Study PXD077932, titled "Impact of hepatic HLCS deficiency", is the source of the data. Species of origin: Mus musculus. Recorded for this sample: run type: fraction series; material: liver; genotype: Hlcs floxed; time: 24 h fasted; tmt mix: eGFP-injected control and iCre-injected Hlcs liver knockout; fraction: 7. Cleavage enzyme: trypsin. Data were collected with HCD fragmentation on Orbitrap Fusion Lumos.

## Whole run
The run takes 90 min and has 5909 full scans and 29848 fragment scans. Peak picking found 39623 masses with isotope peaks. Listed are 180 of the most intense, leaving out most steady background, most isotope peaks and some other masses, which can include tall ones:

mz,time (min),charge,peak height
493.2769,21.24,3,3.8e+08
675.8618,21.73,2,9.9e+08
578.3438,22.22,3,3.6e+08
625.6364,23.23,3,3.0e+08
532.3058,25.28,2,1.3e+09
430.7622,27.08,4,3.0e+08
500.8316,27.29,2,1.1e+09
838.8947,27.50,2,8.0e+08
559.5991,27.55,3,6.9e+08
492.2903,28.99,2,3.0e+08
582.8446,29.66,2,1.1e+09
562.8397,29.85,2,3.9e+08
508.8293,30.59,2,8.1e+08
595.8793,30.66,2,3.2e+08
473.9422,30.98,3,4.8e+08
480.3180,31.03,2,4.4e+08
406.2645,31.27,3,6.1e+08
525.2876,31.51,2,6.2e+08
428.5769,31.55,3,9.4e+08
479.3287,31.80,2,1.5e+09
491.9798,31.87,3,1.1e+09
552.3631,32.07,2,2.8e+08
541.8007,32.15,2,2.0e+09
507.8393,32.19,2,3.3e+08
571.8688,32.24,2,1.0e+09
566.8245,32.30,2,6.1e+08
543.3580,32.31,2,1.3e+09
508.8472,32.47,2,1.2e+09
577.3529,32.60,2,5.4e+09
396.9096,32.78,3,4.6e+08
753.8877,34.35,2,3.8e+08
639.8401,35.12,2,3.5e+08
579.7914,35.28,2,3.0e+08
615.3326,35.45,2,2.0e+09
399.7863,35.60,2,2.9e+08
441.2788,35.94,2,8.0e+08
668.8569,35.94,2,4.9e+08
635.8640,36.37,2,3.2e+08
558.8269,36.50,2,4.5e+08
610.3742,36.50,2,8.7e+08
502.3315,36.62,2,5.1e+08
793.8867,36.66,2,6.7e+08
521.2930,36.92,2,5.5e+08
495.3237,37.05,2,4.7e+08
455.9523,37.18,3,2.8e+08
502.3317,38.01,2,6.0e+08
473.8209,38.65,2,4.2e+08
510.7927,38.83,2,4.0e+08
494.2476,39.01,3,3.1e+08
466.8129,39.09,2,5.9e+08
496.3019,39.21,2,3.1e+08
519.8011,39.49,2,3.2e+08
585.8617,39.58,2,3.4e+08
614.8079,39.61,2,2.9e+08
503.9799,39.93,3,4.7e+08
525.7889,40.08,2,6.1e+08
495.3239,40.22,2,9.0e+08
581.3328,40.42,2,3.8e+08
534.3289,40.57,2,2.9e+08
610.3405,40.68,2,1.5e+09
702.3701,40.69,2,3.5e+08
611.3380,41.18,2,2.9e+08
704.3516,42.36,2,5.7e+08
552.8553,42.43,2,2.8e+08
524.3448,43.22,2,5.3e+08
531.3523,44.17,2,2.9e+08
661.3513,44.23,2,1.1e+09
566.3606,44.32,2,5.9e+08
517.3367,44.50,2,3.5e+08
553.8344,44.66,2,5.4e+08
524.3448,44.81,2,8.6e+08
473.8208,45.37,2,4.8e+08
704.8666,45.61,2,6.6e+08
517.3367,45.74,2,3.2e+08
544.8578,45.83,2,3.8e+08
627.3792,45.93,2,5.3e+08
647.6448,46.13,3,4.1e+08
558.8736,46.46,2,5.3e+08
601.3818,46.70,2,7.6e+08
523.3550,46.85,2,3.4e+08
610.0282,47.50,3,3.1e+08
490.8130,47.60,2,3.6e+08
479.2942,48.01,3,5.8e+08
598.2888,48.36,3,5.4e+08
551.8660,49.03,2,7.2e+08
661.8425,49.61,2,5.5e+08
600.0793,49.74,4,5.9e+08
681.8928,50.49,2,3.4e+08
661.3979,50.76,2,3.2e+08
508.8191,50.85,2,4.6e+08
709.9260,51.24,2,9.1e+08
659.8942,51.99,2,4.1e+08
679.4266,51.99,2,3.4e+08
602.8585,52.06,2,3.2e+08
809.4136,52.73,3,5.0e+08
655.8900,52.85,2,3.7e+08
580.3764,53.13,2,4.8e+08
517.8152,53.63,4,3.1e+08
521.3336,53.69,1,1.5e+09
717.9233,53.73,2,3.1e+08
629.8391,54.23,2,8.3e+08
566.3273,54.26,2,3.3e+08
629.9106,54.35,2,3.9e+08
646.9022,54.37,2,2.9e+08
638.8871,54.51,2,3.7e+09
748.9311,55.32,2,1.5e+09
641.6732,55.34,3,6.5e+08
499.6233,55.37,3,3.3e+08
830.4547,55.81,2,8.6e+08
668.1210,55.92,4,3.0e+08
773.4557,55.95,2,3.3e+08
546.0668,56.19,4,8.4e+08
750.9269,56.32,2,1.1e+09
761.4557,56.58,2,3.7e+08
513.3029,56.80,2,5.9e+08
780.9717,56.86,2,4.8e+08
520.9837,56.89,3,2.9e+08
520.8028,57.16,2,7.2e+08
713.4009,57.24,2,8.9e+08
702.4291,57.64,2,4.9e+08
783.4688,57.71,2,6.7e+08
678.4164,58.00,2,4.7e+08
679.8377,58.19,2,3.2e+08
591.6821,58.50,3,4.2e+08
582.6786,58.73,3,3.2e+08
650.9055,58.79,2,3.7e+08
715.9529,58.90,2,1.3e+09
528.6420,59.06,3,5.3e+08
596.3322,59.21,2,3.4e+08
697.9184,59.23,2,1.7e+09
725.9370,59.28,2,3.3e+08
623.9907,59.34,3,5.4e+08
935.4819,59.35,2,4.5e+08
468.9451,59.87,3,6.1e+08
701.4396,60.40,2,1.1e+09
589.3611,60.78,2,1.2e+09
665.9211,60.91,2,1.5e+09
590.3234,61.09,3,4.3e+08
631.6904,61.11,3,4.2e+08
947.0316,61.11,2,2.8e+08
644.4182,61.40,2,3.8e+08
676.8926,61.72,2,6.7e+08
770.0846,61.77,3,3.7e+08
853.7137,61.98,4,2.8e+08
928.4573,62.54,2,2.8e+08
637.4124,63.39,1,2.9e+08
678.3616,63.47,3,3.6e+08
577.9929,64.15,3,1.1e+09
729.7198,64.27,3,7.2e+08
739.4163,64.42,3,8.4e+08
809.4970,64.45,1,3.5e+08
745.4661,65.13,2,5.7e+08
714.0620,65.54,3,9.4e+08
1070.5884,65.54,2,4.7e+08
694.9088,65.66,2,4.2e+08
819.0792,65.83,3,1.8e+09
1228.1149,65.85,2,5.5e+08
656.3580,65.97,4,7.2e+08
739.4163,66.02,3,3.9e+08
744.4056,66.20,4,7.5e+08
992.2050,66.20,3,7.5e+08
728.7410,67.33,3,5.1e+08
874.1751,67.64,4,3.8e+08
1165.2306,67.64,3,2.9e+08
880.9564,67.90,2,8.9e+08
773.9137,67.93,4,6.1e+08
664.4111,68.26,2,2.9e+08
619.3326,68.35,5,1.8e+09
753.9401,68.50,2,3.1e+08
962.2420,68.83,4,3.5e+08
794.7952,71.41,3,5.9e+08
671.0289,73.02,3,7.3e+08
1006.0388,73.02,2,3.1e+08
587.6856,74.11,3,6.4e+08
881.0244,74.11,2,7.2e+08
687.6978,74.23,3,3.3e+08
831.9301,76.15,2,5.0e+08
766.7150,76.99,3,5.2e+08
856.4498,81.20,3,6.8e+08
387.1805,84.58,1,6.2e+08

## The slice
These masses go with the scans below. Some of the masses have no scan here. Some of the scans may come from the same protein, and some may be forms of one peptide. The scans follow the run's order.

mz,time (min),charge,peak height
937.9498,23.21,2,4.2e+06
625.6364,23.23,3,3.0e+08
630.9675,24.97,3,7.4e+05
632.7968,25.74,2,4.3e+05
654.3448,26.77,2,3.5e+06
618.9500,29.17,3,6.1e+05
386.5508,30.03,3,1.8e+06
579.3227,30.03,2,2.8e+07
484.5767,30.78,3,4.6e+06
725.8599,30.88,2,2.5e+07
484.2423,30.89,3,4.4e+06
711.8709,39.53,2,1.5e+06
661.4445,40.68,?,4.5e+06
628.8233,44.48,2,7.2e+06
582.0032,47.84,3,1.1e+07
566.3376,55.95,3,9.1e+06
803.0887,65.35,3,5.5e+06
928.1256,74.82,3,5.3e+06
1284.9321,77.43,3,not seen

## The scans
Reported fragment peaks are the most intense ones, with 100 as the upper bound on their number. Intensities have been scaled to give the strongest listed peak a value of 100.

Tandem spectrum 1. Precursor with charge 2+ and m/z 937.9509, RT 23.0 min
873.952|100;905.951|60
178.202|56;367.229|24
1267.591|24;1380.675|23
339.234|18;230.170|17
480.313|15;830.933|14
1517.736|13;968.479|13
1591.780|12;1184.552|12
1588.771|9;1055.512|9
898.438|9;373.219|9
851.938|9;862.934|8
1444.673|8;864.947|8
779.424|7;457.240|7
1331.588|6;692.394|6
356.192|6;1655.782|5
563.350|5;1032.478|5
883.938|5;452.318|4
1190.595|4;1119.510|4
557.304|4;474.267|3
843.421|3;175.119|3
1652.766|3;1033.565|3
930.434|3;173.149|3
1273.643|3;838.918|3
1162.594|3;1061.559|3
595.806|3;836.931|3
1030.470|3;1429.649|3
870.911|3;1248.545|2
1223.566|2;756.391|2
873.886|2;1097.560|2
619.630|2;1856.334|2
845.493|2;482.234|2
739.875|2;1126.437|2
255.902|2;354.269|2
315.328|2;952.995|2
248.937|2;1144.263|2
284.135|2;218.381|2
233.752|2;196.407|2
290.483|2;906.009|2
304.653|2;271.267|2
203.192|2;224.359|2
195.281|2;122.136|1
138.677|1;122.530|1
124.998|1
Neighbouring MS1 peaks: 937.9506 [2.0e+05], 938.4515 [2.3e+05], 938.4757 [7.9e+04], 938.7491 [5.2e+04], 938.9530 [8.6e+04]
Matched peaks: y1 +R at 175.119, y3 +PT at 373.219, y4 +T at 474.267, y9 at 1032.478, y10 +S at 1119.510, y11 +E at 1248.545, b1 +[+229.1629]-H at 367.229, b2 +L at 480.313, b4 +M[+15.9949]E at 756.391, b5 +S at 843.421, y3-NH3 at 356.192, y4-NH3 at 457.240, y5-CH4SO at 557.304, y9-CH4SO at 968.479, y10-CH4SO at 1055.512, y11-CH4SO at 1184.552, y12-CH4SO at 1331.588, y13-CH4SO at 1444.673, b3-CH4SO at 563.350, b4-CH4SO at 692.394, b5-CH4SO at 779.424, b8-CH4SO at 1061.559, b9-CH4SO at 1190.595, a1 at 339.234, a2 at 452.318, parent-CH4SO++ at 905.951, tag ion at 230.170
Best hit: [+229.1629]-HLM[+15.9949]ESPANEM[+15.9949]TPTR, probability 99%
Protein: Cytosol aminopeptidase (Lap3, Q9CPY7)

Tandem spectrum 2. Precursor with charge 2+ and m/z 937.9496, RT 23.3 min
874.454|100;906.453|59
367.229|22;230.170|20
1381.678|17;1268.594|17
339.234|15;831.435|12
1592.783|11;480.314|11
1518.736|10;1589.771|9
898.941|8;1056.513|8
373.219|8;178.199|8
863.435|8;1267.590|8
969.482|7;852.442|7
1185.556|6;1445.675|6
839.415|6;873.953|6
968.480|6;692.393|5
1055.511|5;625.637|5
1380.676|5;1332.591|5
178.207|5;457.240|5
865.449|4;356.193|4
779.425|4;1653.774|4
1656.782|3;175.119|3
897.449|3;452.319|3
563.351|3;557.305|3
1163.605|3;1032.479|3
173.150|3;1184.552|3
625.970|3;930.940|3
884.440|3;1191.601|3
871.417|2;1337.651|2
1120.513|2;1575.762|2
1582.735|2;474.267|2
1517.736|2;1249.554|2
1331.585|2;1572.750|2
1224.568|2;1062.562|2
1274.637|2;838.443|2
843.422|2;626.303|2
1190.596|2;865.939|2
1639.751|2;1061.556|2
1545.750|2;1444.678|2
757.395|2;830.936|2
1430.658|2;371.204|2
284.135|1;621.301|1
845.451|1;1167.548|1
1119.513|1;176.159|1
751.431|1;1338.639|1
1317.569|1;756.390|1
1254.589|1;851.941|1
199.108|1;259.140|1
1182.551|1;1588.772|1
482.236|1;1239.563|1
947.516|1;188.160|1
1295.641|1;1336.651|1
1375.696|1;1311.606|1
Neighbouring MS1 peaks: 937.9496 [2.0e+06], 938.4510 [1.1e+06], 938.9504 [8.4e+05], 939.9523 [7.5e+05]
Same precursor as scan 1 and at about the same time. The peaks in common include that scan's b2, b4, b5, y1, y3, y4, y9 and y10.
Matched peaks: y1 +R at 175.119, y3 +PT at 373.219, y4 +T at 474.267, y5 +M[+15.9949] at 621.301, y9 at 1032.479, y10 +S at 1119.513, b1 +[+229.1629]-H at 367.229, b2 +L at 480.314, b4 +M[+15.9949]E at 756.390, b5 +S at 843.422, b9 at 1254.589, y2-NH3 at 259.140, y3-NH3 at 356.193, y4-NH3 at 457.240, y5-CH4SO at 557.305, y9-CH4SO at 968.480, y10-CH4SO at 1055.511, y11-CH4SO at 1184.552, y12-CH4SO at 1331.585, y13-CH4SO at 1444.678, b3-CH4SO at 563.351, b4-CH4SO at 692.393, b5-CH4SO at 779.425, b7-CH4SO at 947.516, b8-CH4SO at 1061.556, b9-CH4SO at 1190.596, a1 at 339.234, a2 at 452.319, tag ion at 230.170, b8-CH4SO isotope at 1062.562
Best hit: [+229.1629]-HLM[+15.9949]ESPANEM[+15.9949]TPTR, probability 99%
Protein: Cytosol aminopeptidase (Lap3, Q9CPY7)

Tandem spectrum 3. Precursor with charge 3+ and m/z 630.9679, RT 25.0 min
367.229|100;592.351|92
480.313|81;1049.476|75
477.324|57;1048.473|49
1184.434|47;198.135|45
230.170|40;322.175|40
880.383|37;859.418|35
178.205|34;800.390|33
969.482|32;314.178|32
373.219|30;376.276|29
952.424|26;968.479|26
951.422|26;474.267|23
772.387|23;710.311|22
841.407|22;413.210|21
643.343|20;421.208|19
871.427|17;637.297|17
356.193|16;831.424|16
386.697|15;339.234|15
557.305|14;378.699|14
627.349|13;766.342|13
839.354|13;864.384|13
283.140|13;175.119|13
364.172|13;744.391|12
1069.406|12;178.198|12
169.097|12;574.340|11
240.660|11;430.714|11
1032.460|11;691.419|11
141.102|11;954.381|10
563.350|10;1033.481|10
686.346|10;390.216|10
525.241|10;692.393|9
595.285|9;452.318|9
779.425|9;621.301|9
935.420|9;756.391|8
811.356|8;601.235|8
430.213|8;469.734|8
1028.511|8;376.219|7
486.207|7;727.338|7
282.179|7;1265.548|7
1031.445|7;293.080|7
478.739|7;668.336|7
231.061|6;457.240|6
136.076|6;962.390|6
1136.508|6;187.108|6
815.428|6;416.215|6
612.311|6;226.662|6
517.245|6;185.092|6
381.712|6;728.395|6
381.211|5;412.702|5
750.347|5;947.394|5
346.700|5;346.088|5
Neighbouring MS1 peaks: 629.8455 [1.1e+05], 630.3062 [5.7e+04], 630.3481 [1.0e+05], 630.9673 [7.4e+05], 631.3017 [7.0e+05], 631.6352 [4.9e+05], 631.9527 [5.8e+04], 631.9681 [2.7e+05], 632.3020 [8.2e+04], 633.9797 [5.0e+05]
Against scan 1, this peptide measures about 15.99 Da heavier. Shared peaks include scan 1's b1, b2, y1, y3 and y4. Shifted by that mass: that scan's b4 to 772.387, b5 to 859.418.
Matched peaks: y1 +R at 175.119, y3 +PT at 373.219, y4 +T at 474.267, y5 +M[+15.9949] at 621.301, y6 +E at 750.347, y7 +N at 864.384, y8 +A at 935.420, b1 +[+229.1629]-H at 367.229, b2 +L at 480.313, b2++ at 240.660, b3 +M[+31.9898] at 643.343, b3++ at 322.175, b4 +E at 772.387, b4++ at 386.697, b5 +S at 859.418, b5++ at 430.213, b6++ +P at 478.739, y3-NH3 at 356.193, y4-NH3 at 457.240, y5-CH4SO at 557.305, y6-CH4SO at 686.346, y7-CH4SO at 800.390, y8-CH4SO at 871.427, y9-CH4SO at 968.479, b5-H2O at 841.407, b5-H2O++ at 421.208, b6-H2O++ at 469.734, a1 at 339.234, a2 at 452.318, a4 at 744.391, a5 at 831.424, internal PAN at 283.140, tag ion at 230.170
Best hit: [+229.1629]-HLM[+31.9898]ESPANEM[+15.9949]TPTR, probability 90%
Protein: Cytosol aminopeptidase (Lap3, Q9CPY7)

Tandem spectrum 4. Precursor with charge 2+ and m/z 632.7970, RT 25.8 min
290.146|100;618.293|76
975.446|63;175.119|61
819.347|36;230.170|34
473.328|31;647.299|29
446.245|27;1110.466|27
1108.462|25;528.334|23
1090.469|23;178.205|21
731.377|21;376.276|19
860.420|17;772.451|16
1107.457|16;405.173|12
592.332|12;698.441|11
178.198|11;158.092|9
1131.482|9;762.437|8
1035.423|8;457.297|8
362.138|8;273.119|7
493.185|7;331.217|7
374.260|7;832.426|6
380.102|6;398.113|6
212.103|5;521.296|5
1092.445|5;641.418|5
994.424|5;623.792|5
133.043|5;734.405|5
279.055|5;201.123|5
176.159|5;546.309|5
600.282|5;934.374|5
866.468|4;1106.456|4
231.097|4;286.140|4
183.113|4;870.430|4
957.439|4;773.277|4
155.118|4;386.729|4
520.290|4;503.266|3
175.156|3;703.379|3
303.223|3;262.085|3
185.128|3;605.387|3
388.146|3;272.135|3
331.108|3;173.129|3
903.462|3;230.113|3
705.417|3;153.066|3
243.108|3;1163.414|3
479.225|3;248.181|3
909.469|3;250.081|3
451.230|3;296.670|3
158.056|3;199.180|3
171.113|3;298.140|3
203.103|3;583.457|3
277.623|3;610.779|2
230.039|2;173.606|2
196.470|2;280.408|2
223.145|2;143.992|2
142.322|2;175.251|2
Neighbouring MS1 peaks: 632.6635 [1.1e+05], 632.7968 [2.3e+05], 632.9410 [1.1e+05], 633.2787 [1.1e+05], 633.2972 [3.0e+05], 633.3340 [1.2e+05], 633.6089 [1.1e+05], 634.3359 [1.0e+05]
Matched peaks: y1 +R at 175.119, y2 +D at 290.146, y3 +D at 405.173, y5 +IE at 647.299, y7 +GD at 819.347, y8 +D at 934.374, b1 +[+229.1629]-T at 331.217, b2 +D at 446.245, b3 +G at 503.266, b4 +D at 618.293, b5 +I at 731.377, b6 +E at 860.420, b7 +D at 975.446, b8 +D at 1090.469, y1-NH3 at 158.092, y2-H2O at 272.135, y2-NH3 at 273.119, y3-NH3 at 388.146, b4-H2O at 600.282, b7-H2O at 957.439, a1 at 303.223, a5 at 703.379, a6 at 832.426, parent-H2O++ at 623.792, internal GDI at 286.140, tag ion at 230.170
Best hit: [+229.1629]-TDGDIEDDR, probability 99%
Protein: Acetyl-CoA carboxylase 1 (Acaca, Q5SWU9)

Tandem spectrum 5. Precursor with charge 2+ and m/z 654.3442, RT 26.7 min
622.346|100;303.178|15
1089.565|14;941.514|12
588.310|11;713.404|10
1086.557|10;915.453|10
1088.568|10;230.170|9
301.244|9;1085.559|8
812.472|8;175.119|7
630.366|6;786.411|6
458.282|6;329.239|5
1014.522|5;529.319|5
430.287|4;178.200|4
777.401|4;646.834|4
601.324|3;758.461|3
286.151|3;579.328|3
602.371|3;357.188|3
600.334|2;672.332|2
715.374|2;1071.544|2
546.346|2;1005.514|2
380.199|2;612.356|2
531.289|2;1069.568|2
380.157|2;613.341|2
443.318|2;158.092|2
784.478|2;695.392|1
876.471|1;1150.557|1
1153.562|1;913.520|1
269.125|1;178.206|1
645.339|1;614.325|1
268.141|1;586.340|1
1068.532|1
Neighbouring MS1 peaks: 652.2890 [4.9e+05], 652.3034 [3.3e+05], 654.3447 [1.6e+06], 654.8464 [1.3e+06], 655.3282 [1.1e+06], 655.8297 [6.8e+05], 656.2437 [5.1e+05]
Matched peaks: y1 +R at 175.119, y2 +Q at 303.178, y4 +VE at 531.289, b1 +[+229.1629]-V at 329.239, b2 +E at 458.282, b3 +A at 529.319, b4 +T at 630.366, b5 +M[+15.9949] at 777.401, b6 +V at 876.471, b7 +E at 1005.514, y1-NH3 at 158.092, y2-NH3 at 286.151, y5-CH4SO at 614.325, y6-CH4SO at 715.374, y7-CH4SO at 786.411, y8-CH4SO at 915.453, b4-H2O at 612.356, b5-CH4SO at 713.404, b6-CH4SO at 812.472, b7-CH4SO at 941.514, b8-CH4SO at 1069.568, a1 at 301.244, a2 at 430.287, a4 at 602.371, parent-CH4SO++ at 622.346, parent-H2O++ at 645.339, tag ion at 230.170
Best hit: [+229.1629]-VEATM[+15.9949]VEQR, probability 99%
Protein: Small ribosomal subunit protein uS5m (Mrps5, Q99N87)

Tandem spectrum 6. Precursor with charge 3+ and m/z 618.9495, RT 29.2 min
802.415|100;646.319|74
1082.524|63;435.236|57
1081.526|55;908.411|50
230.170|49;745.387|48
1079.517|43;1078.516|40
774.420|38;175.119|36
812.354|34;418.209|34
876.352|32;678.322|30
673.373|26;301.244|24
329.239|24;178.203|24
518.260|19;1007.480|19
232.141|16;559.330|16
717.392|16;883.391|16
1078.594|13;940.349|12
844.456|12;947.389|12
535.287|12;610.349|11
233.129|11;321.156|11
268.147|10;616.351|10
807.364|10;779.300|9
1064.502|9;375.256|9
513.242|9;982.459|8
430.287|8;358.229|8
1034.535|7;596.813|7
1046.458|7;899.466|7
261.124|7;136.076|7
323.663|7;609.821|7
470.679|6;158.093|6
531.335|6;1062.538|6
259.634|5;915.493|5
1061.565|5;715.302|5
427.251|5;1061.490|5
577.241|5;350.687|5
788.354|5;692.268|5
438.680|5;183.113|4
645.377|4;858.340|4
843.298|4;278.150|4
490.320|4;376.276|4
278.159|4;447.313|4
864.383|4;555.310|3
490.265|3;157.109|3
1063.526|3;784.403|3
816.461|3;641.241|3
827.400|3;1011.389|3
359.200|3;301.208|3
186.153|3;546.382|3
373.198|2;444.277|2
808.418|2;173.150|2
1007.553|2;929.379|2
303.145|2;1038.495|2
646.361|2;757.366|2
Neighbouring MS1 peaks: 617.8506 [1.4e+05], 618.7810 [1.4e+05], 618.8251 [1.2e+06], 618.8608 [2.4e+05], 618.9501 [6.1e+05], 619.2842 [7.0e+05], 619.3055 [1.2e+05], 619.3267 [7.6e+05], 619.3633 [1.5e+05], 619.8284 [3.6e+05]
Matched peaks: y1 +R at 175.119, y2 +G at 232.141, y5 +M[+15.9949]M[+15.9949]D at 641.241, y7 +SD at 843.298, y8 +P at 940.349, y8++ at 470.679, y9 +A at 1011.389, b1 +[+229.1629]-A at 301.208, b2 +G at 358.229, b3 +C[+57.0215] at 518.260, b4 +Q at 646.319, b5 +V at 745.387, b6 +V at 844.456, b7 +A at 915.493, y1-H2O at 157.109, y1-NH3 at 158.093, y5-CH4SO at 577.241, y6-CH4SO at 692.268, y7-CH4SO at 779.300, y8-CH4SO at 876.352, y8-CH4SO++ at 438.680, y9-CH4SO at 947.389, y10-CH4SO at 1046.458, a3 at 490.265, a5 at 717.392, a6 at 816.461, tag ion at 230.170
Best hit: [+229.1629]-AGC[+57.0215]QVVAPSDM[+15.9949]M[+15.9949]DGR, probability 99%
Protein: Delta-aminolevulinic acid dehydratase (Alad, P10518)
Likely co-fragmented peptide: [+229.1629]-VTEGGEPYR (2+, m/z 618.83): b2 at 430.287, y3 at 435.236, b3 at 559.330, b4 at 616.351, b5 at 673.373, y6 at 678.322, b6 at 802.415, y7 at 807.364, b7 at 899.466, y8 at 908.411, b8 at 1062.538

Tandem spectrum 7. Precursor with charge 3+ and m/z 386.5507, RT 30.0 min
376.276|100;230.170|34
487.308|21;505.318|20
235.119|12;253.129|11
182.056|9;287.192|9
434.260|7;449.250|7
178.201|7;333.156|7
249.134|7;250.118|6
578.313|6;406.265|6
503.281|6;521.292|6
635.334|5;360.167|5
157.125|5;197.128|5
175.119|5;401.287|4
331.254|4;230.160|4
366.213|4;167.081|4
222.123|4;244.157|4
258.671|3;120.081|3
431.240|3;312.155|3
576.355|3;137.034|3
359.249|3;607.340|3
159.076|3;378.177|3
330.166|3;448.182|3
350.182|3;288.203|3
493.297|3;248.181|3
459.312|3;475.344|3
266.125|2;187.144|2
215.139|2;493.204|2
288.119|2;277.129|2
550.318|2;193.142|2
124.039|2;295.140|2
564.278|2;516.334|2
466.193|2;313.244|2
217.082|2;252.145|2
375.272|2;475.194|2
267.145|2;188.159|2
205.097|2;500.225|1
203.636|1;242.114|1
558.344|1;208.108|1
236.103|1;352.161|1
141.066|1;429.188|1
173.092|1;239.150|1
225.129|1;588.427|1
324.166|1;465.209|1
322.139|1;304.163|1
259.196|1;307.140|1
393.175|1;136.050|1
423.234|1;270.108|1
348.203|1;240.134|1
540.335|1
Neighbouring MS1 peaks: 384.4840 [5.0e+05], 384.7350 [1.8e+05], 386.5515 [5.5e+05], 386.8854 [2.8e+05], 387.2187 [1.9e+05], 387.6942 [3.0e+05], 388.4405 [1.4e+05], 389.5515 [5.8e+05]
Matched peaks: y1 +K[+229.1629] at 376.276, b1 +[+229.1629]-G at 287.192, b2 +F at 434.260, b3 +S at 521.292, b4 +G at 578.313, b5 +G at 635.334, y1-NH3 at 359.249, y2-CH4SO at 459.312, y3-CH4SO at 516.334, b3-H2O at 503.281, a1 at 259.196, a2 at 406.265, a3 at 493.297, a4 at 550.318, a5 at 607.340, imm. F at 120.081, tag ion at 230.170
Best hit: [+229.1629]-GFSGGM[+15.9949]K[+229.1629], probability 98%
Protein: Acetyl-CoA carboxylase 1 (Acaca, Q5SWU9) (or a close relative)

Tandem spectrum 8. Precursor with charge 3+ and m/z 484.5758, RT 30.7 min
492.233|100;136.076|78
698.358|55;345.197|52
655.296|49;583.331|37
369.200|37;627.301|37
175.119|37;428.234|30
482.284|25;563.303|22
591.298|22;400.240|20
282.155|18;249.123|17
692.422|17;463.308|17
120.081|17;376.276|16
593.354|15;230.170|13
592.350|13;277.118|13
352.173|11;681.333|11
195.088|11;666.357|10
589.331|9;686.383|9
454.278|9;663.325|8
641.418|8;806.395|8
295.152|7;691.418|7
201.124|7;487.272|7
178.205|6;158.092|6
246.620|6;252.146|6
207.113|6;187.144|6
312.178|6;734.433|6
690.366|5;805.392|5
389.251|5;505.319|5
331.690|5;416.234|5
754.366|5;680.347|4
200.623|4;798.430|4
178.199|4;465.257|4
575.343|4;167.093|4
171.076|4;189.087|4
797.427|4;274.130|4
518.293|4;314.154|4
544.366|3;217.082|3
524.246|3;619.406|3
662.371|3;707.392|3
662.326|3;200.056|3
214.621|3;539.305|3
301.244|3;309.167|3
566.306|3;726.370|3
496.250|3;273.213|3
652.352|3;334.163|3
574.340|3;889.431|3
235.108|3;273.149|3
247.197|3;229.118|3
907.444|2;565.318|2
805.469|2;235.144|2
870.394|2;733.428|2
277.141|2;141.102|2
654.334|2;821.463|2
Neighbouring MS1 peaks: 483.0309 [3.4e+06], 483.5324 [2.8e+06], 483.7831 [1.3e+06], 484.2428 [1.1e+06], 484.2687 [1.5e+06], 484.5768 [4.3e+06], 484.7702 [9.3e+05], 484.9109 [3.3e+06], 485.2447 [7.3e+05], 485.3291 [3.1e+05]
Matched peaks: y1 +R at 175.119, y2 +H at 312.178, y3 +G at 369.200, y4 +I at 482.284, y5 +T at 583.331, y6 +N[+0.9840] at 698.358, y7 +V at 797.427, b1 +[+229.1629]-D at 345.197, b2 +M[+15.9949] at 492.233, b3 +Y at 655.296, b4 +V at 754.366, y1-NH3 at 158.092, y2-NH3 at 295.152, y3-NH3 at 352.173, y4-NH3 at 465.257, y5-H2O at 565.318, y5-NH3 at 566.306, y6-H2O at 680.347, y6-NH3 at 681.333, b2-CH4SO at 428.234, b3-CH4SO at 591.298, b4-CH4SO at 690.366, b5-CH4SO at 805.392, a3 at 627.301, a4 at 726.370, internal GH-CO at 167.093, internal N[+0.9840]T-CO at 189.087, internal GH at 195.088, internal N[+0.9840]T at 217.082, imm. Y at 136.076, tag ion at 230.170
Best hit: [+229.1629]-DM[+15.9949]YVN[+0.9840]TIGHR, probability 99%
Protein: Enoyl-CoA delta isomerase 1, mitochondrial (Eci1, P42125)

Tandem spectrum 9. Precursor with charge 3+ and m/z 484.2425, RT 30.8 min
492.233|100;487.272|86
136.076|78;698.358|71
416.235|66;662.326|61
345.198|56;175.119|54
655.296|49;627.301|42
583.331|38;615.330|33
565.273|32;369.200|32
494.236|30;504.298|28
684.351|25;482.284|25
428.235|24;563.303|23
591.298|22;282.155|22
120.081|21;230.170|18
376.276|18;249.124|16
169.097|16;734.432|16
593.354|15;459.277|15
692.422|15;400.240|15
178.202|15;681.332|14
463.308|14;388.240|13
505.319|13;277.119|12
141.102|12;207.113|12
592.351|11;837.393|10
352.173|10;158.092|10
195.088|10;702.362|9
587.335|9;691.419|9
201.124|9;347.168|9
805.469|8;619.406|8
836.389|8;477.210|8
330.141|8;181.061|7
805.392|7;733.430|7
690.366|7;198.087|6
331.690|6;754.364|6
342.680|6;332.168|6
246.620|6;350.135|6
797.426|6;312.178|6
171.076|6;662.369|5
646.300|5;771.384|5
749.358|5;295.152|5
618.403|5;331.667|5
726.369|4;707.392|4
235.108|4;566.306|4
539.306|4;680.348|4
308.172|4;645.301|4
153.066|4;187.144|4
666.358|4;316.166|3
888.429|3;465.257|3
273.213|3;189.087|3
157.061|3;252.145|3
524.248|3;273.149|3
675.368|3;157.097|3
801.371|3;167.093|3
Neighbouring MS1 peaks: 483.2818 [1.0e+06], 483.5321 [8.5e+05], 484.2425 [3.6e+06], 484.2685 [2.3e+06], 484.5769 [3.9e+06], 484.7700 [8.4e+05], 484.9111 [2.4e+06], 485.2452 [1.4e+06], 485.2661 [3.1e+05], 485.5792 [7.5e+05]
Matched peaks: y1 +R at 175.119, y3 +GD at 347.168, y4 +F at 494.236, y5 +A at 565.273, y6 +P at 662.326, y6++ at 331.667, y7 +S at 749.358, y8 +S at 836.389, b1 +[+229.1629]-D at 345.198, b2 +A at 416.235, b3 +A at 487.272, b4 +Q at 615.330, b5 +S at 702.362, y1-NH3 at 158.092, y3-NH3 at 330.141, y4-NH3 at 477.210, y6-NH3 at 645.301, b5-H2O at 684.351, b6-H2O at 771.384, a2 at 388.240, a3 at 459.277, a4 at 587.335, internal PAF at 316.166, imm. F at 120.081, tag ion at 230.170
Best hit: [+229.1629]-DAAQSSPAFGDR, probability 99%
Protein: Delta-aminolevulinic acid dehydratase (Alad, P10518)

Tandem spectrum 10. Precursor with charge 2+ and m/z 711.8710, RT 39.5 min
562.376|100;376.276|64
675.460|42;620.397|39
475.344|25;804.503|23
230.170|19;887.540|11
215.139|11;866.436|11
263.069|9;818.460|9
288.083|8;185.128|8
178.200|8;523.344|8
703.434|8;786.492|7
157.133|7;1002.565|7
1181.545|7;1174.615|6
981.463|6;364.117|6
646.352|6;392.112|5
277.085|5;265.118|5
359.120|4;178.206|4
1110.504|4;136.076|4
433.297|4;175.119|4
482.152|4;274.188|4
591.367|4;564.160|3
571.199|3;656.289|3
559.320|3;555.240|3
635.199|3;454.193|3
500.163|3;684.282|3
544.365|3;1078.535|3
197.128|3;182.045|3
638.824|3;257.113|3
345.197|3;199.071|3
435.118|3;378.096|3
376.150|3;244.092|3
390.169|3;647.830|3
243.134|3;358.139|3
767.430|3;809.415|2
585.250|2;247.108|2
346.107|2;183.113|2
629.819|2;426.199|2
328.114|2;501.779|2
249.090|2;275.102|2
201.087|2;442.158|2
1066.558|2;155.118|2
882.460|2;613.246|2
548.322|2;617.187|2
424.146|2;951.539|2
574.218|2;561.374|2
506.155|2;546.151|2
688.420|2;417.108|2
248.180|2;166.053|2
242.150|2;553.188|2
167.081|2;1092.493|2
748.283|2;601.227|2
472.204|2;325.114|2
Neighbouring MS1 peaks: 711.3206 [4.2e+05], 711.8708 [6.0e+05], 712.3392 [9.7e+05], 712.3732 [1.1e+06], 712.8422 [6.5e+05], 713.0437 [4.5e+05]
Matched peaks: y1 +K[+229.1629] at 376.276, y2 +V at 475.344, y3 +S at 562.376, y4 +I at 675.460, y5 +E at 804.503, y6 +M[+15.9949] at 951.539, y7 +D at 1066.558, b2 +LA at 185.128, b3 +G at 242.150, b5 +DD at 472.204, b7 +M[+15.9949]E at 748.283, y3-H2O at 544.365, y5-H2O at 786.492, y6-CH4SO at 887.540, y7-CH4SO at 1002.565, y9-CH4SO at 1174.615, b5-H2O at 454.193, b6-CH4SO at 555.240, b6-H2O at 601.227, b7-CH4SO at 684.282, a2 at 157.133, internal EI-CO at 215.139, internal EI at 243.134, internal AGD at 244.092, internal M[+15.9949]E-CO at 249.090, internal DM[+15.9949] at 263.069, internal M[+15.9949]E at 277.085, internal GDD at 288.083, internal AGDD at 359.120, internal DDM[+15.9949] at 378.096, internal M[+15.9949]EI at 390.169, internal DM[+15.9949]E at 392.112, internal GDDM[+15.9949] at 435.118, tag ion at 230.170
Best hit: LAGDDM[+15.9949]EISVK[+229.1629], probability 99%
Protein: Calpain-1 catalytic subunit (Capn1, O35350)

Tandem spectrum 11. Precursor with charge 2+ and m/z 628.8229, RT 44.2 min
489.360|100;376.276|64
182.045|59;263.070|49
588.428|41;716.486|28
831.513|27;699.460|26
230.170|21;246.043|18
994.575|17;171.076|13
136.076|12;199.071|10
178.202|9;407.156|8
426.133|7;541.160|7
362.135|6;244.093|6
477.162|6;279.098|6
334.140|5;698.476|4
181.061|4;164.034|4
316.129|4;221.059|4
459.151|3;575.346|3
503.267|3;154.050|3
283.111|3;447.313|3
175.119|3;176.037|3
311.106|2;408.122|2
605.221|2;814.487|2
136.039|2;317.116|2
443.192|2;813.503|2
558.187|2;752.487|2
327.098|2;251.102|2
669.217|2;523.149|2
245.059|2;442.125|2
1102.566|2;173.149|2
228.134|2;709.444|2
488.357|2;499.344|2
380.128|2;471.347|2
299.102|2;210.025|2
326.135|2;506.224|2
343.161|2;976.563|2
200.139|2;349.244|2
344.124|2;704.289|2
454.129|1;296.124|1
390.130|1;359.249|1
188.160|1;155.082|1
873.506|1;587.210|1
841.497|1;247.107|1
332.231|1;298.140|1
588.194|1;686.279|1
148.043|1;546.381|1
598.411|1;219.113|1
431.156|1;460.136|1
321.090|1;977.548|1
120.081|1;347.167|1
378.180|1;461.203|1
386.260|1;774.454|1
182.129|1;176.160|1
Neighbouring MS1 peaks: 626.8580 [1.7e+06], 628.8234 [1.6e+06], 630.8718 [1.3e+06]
Matched peaks: y1 +K[+229.1629] at 376.276, y2 +L at 489.360, y3 +V at 588.428, y4 +Q at 716.486, y5 +D at 831.513, y6 +Y at 994.575, b2 +DM[+15.9949] at 263.070, b3 +Y at 426.133, b4 +D at 541.160, b5 +Q at 669.217, y1-NH3 at 359.249, y2-H2O at 471.347, y4-H2O at 698.476, y4-NH3 at 699.460, y5-H2O at 813.503, y5-NH3 at 814.487, y6-H2O at 976.563, y6-NH3 at 977.548, b2-CH4SO at 199.071, b2-H2O at 245.059, b3-CH4SO at 362.135, b3-H2O at 408.122, b4-CH4SO at 477.162, b4-H2O at 523.149, b5-CH4SO at 605.221, b6-CH4SO at 704.289, internal QV-CO at 200.139, internal QV at 228.134, internal DQ at 244.093, internal YD-CO at 251.102, internal YD at 279.098, internal M[+15.9949]Y-CO at 283.111, internal M[+15.9949]Y at 311.106, internal DQV at 343.161, internal YDQ at 407.156, internal YDQV at 506.224, imm. Y at 136.076, tag ion at 230.170
Best hit: DM[+15.9949]YDQVLK[+229.1629], probability 99%
Protein: Acetyl-CoA carboxylase 1 (Acaca, Q5SWU9)

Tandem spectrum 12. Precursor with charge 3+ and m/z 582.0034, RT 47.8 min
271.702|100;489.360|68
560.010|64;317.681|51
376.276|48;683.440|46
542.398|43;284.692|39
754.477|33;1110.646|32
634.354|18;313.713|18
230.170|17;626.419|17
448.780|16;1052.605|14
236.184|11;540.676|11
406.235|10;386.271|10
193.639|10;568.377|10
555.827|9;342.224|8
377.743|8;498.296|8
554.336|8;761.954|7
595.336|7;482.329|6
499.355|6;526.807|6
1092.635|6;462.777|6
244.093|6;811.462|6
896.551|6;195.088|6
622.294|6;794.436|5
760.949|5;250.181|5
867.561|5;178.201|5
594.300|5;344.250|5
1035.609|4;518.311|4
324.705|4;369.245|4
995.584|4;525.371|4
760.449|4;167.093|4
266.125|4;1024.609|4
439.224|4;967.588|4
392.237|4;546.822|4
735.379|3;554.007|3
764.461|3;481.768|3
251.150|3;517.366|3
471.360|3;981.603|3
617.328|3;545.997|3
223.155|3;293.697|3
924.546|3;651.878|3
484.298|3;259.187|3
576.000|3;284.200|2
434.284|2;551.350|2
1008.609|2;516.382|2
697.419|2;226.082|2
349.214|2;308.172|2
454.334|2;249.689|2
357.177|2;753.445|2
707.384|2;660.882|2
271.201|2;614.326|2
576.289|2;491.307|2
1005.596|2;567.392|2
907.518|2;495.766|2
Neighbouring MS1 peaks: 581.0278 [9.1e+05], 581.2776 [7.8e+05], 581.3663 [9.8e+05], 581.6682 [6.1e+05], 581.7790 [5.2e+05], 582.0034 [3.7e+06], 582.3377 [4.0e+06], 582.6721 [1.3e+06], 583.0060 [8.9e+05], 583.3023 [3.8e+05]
Matched peaks: y1 +K[+229.1629] at 376.276, y2 +L at 489.360, y3 +H at 626.419, y3++ at 313.713, y4 +Q at 754.477, y4++ at 377.743, y7 +GSP at 995.584, y7++ at 498.296, parent-H2O+++ at 576.000, tag ion at 230.170
Best hit: [+229.1629]-FVC[+57.0215]LGSPQHLK[+229.1629], probability 90%
Protein: ATP-binding cassette transporter sub-family A member 14 (Abca14, Q6XBG3)

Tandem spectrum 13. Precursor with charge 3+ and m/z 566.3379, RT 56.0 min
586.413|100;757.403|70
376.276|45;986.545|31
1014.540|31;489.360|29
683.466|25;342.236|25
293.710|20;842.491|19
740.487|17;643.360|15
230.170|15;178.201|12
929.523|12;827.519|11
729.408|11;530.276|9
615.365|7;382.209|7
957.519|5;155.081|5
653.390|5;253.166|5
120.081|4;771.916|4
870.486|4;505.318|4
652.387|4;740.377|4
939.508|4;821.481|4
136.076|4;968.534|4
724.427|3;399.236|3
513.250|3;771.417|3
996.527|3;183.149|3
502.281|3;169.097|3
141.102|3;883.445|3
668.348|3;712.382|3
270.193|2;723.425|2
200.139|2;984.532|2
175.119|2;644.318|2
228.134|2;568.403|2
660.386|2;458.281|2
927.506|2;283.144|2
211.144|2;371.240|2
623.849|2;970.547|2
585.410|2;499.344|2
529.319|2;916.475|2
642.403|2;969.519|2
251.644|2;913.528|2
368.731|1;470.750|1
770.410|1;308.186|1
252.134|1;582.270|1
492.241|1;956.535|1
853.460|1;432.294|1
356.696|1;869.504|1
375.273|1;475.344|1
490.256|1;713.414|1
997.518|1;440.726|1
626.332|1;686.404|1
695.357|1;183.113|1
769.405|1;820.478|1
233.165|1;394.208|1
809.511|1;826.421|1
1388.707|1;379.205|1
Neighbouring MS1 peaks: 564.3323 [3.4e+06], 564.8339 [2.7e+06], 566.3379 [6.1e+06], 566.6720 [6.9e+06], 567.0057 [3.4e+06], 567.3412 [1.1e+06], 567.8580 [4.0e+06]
Matched peaks: y1 +K[+229.1629] at 376.276, y2 +L at 489.360, y3 +P at 586.413, y3++ at 293.710, y4 +P at 683.466, y4++ at 342.236, y5 +G at 740.487, y6 +S at 827.519, b2 +LR at 270.193, b3 +E at 399.236, b4 +M at 530.276, b5 +L at 643.360, b6 +N at 757.403, b6++ at 379.205, b7 +I at 870.486, b8 +S at 957.519, b9 +G at 1014.540, y3-H2O at 568.403, y6-H2O at 809.511, b2-NH3 at 253.166, b3-NH3 at 382.209, b4-NH3 at 513.250, b5-NH3 at 626.332, b6-NH3 at 740.377, b7-NH3 at 853.460, b8-H2O at 939.508, b8-NH3++ at 470.750, b9-H2O at 996.527, b9-NH3 at 997.518, a3 at 371.240, a4 at 502.281, a5 at 615.365, a6 at 729.408, a7 at 842.491, a8 at 929.523, a9 at 986.545, internal GP at 155.081, internal PL-CO at 183.149, internal LN-CO at 200.139, internal PL at 211.144, internal LN at 228.134, internal GPP at 252.134, tag ion at 230.170
Best hit: LREMLNISGPPLK[+229.1629], probability 99%
Protein: Cytosol aminopeptidase (Lap3, Q9CPY7)

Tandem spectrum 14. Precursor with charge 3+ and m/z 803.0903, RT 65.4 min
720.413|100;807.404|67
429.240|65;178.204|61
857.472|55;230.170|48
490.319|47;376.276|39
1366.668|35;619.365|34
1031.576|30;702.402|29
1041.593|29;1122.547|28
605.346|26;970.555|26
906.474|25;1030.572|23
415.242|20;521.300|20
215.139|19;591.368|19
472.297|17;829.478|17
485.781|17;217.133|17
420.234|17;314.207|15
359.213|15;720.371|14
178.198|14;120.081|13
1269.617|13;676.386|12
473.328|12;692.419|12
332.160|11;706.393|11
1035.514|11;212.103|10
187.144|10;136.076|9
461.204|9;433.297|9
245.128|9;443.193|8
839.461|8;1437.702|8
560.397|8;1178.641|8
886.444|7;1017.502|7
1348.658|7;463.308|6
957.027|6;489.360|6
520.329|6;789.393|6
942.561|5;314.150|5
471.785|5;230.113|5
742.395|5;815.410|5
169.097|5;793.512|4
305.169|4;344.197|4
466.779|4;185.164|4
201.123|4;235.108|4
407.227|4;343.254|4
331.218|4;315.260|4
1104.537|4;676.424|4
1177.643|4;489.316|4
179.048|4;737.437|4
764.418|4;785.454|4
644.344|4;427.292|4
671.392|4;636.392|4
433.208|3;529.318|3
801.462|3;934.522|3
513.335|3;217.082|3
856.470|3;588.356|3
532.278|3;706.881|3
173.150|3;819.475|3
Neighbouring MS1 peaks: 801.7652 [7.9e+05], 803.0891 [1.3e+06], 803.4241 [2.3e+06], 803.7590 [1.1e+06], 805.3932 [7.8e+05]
Matched peaks: y1 +K[+229.1629] at 376.276, y2 +G at 433.297, y3 +G at 490.319, y4 +D at 605.346, y5 +D at 720.371, y6 +S at 807.404, y7 +V at 906.474, y8 +E at 1035.514, y9 +S at 1122.547, y10 +F at 1269.617, y11 +P at 1366.668, y12 +A at 1437.702, b1 +[+229.1629]-E at 359.213, b2 +I at 472.297, b3 +F at 619.365, b4 +T at 720.413, b5 +H at 857.472, b5++ at 429.240, b6 +L at 970.555, b6++ at 485.781, b7 +A at 1041.593, b7++ at 521.300, y6-H2O at 789.393, y8-H2O at 1017.502, y9-H2O at 1104.537, y11-H2O at 1348.658, y15-NH3++ at 886.444, b4-H2O at 702.402, b5-H2O at 839.461, b5-H2O++ at 420.234, b11-H2O++ at 742.395, a1 at 331.218, a3 at 591.368, a4 at 692.419, a5 at 829.478, a6 at 942.561, internal AP at 169.097, internal SE at 217.082, internal PF-CO at 217.133, internal FS at 235.108, internal PF at 245.128, internal PFS-H2O at 314.150, internal PFS at 332.160, internal PFSE at 461.204, imm. F at 120.081, tag ion at 230.170
Best hit: [+229.1629]-EIFTHLAPFSEVSDDGGK[+229.1629], probability 99%
Protein: DENN domain-containing protein 10 (Dennd10, Q9D8N2)

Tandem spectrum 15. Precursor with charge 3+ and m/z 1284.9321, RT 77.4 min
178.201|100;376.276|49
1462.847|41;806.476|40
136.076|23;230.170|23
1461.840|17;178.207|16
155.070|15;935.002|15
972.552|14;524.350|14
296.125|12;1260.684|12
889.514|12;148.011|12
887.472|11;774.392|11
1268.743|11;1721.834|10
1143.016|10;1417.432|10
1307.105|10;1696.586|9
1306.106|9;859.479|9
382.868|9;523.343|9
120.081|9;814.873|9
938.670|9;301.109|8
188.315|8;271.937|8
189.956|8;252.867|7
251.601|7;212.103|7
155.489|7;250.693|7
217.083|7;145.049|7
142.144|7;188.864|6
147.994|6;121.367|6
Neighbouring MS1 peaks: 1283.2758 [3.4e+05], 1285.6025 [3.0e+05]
Matched peaks: -
Best hit: no peptide assigned

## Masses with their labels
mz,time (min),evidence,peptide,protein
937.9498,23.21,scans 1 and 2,[+229.1629]-HLM[+15.9949]ESPANEM[+15.9949]TPTR,Lap3
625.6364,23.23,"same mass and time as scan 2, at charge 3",[+229.1629]-HLM[+15.9949]ESPANEM[+15.9949]TPTR,Lap3
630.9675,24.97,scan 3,[+229.1629]-HLM[+31.9898]ESPANEM[+15.9949]TPTR,Lap3
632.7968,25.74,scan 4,[+229.1629]-TDGDIEDDR,Acaca
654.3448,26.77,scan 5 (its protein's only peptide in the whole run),[+229.1629]-VEATM[+15.9949]VEQR,Mrps5 (rests on one peptide)
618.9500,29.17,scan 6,[+229.1629]-AGC[+57.0215]QVVAPSDM[+15.9949]M[+15.9949]DGR,Alad
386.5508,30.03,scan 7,[+229.1629]-GFSGGM[+15.9949]K[+229.1629],Acaca (or a close relative)
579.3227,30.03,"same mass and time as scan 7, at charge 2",[+229.1629]-GFSGGM[+15.9949]K[+229.1629],Acaca (or a close relative)
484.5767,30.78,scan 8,[+229.1629]-DM[+15.9949]YVN[+0.9840]TIGHR,Eci1
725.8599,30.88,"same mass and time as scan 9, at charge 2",[+229.1629]-DAAQSSPAFGDR,Alad
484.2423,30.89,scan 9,[+229.1629]-DAAQSSPAFGDR,Alad
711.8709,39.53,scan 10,LAGDDM[+15.9949]EISVK[+229.1629],Capn1
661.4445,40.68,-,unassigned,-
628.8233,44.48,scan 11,DM[+15.9949]YDQVLK[+229.1629],Acaca
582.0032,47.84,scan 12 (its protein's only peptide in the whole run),[+229.1629]-FVC[+57.0215]LGSPQHLK[+229.1629],Abca14 (rests on one peptide)
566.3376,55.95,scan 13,LREMLNISGPPLK[+229.1629],Lap3
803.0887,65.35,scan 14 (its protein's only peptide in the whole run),[+229.1629]-EIFTHLAPFSEVSDDGGK[+229.1629],Dennd10 (rests on one peptide)
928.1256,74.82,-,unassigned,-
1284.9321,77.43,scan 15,unassigned,-

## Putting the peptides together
- Scans 1, 2, 3 and 13: 2 peptides of Cytosol aminopeptidase (Lap3, Q9CPY7). These scans cover residues 67-79 and 201-214 of its 519 residues.
- Scans 4, 7 and 11: 3 peptides of Acetyl-CoA carboxylase 1 (Acaca, Q5SWU9). These scans cover residues 1294-1302 and 2047-2061 of its 2345 residues. 1 of the peptides could also come from a close relative.
- Scans 6 and 9: 2 peptides of Delta-aminolevulinic acid dehydratase (Alad, P10518). These scans cover residues 160-174 and 210-221 of its 330 residues.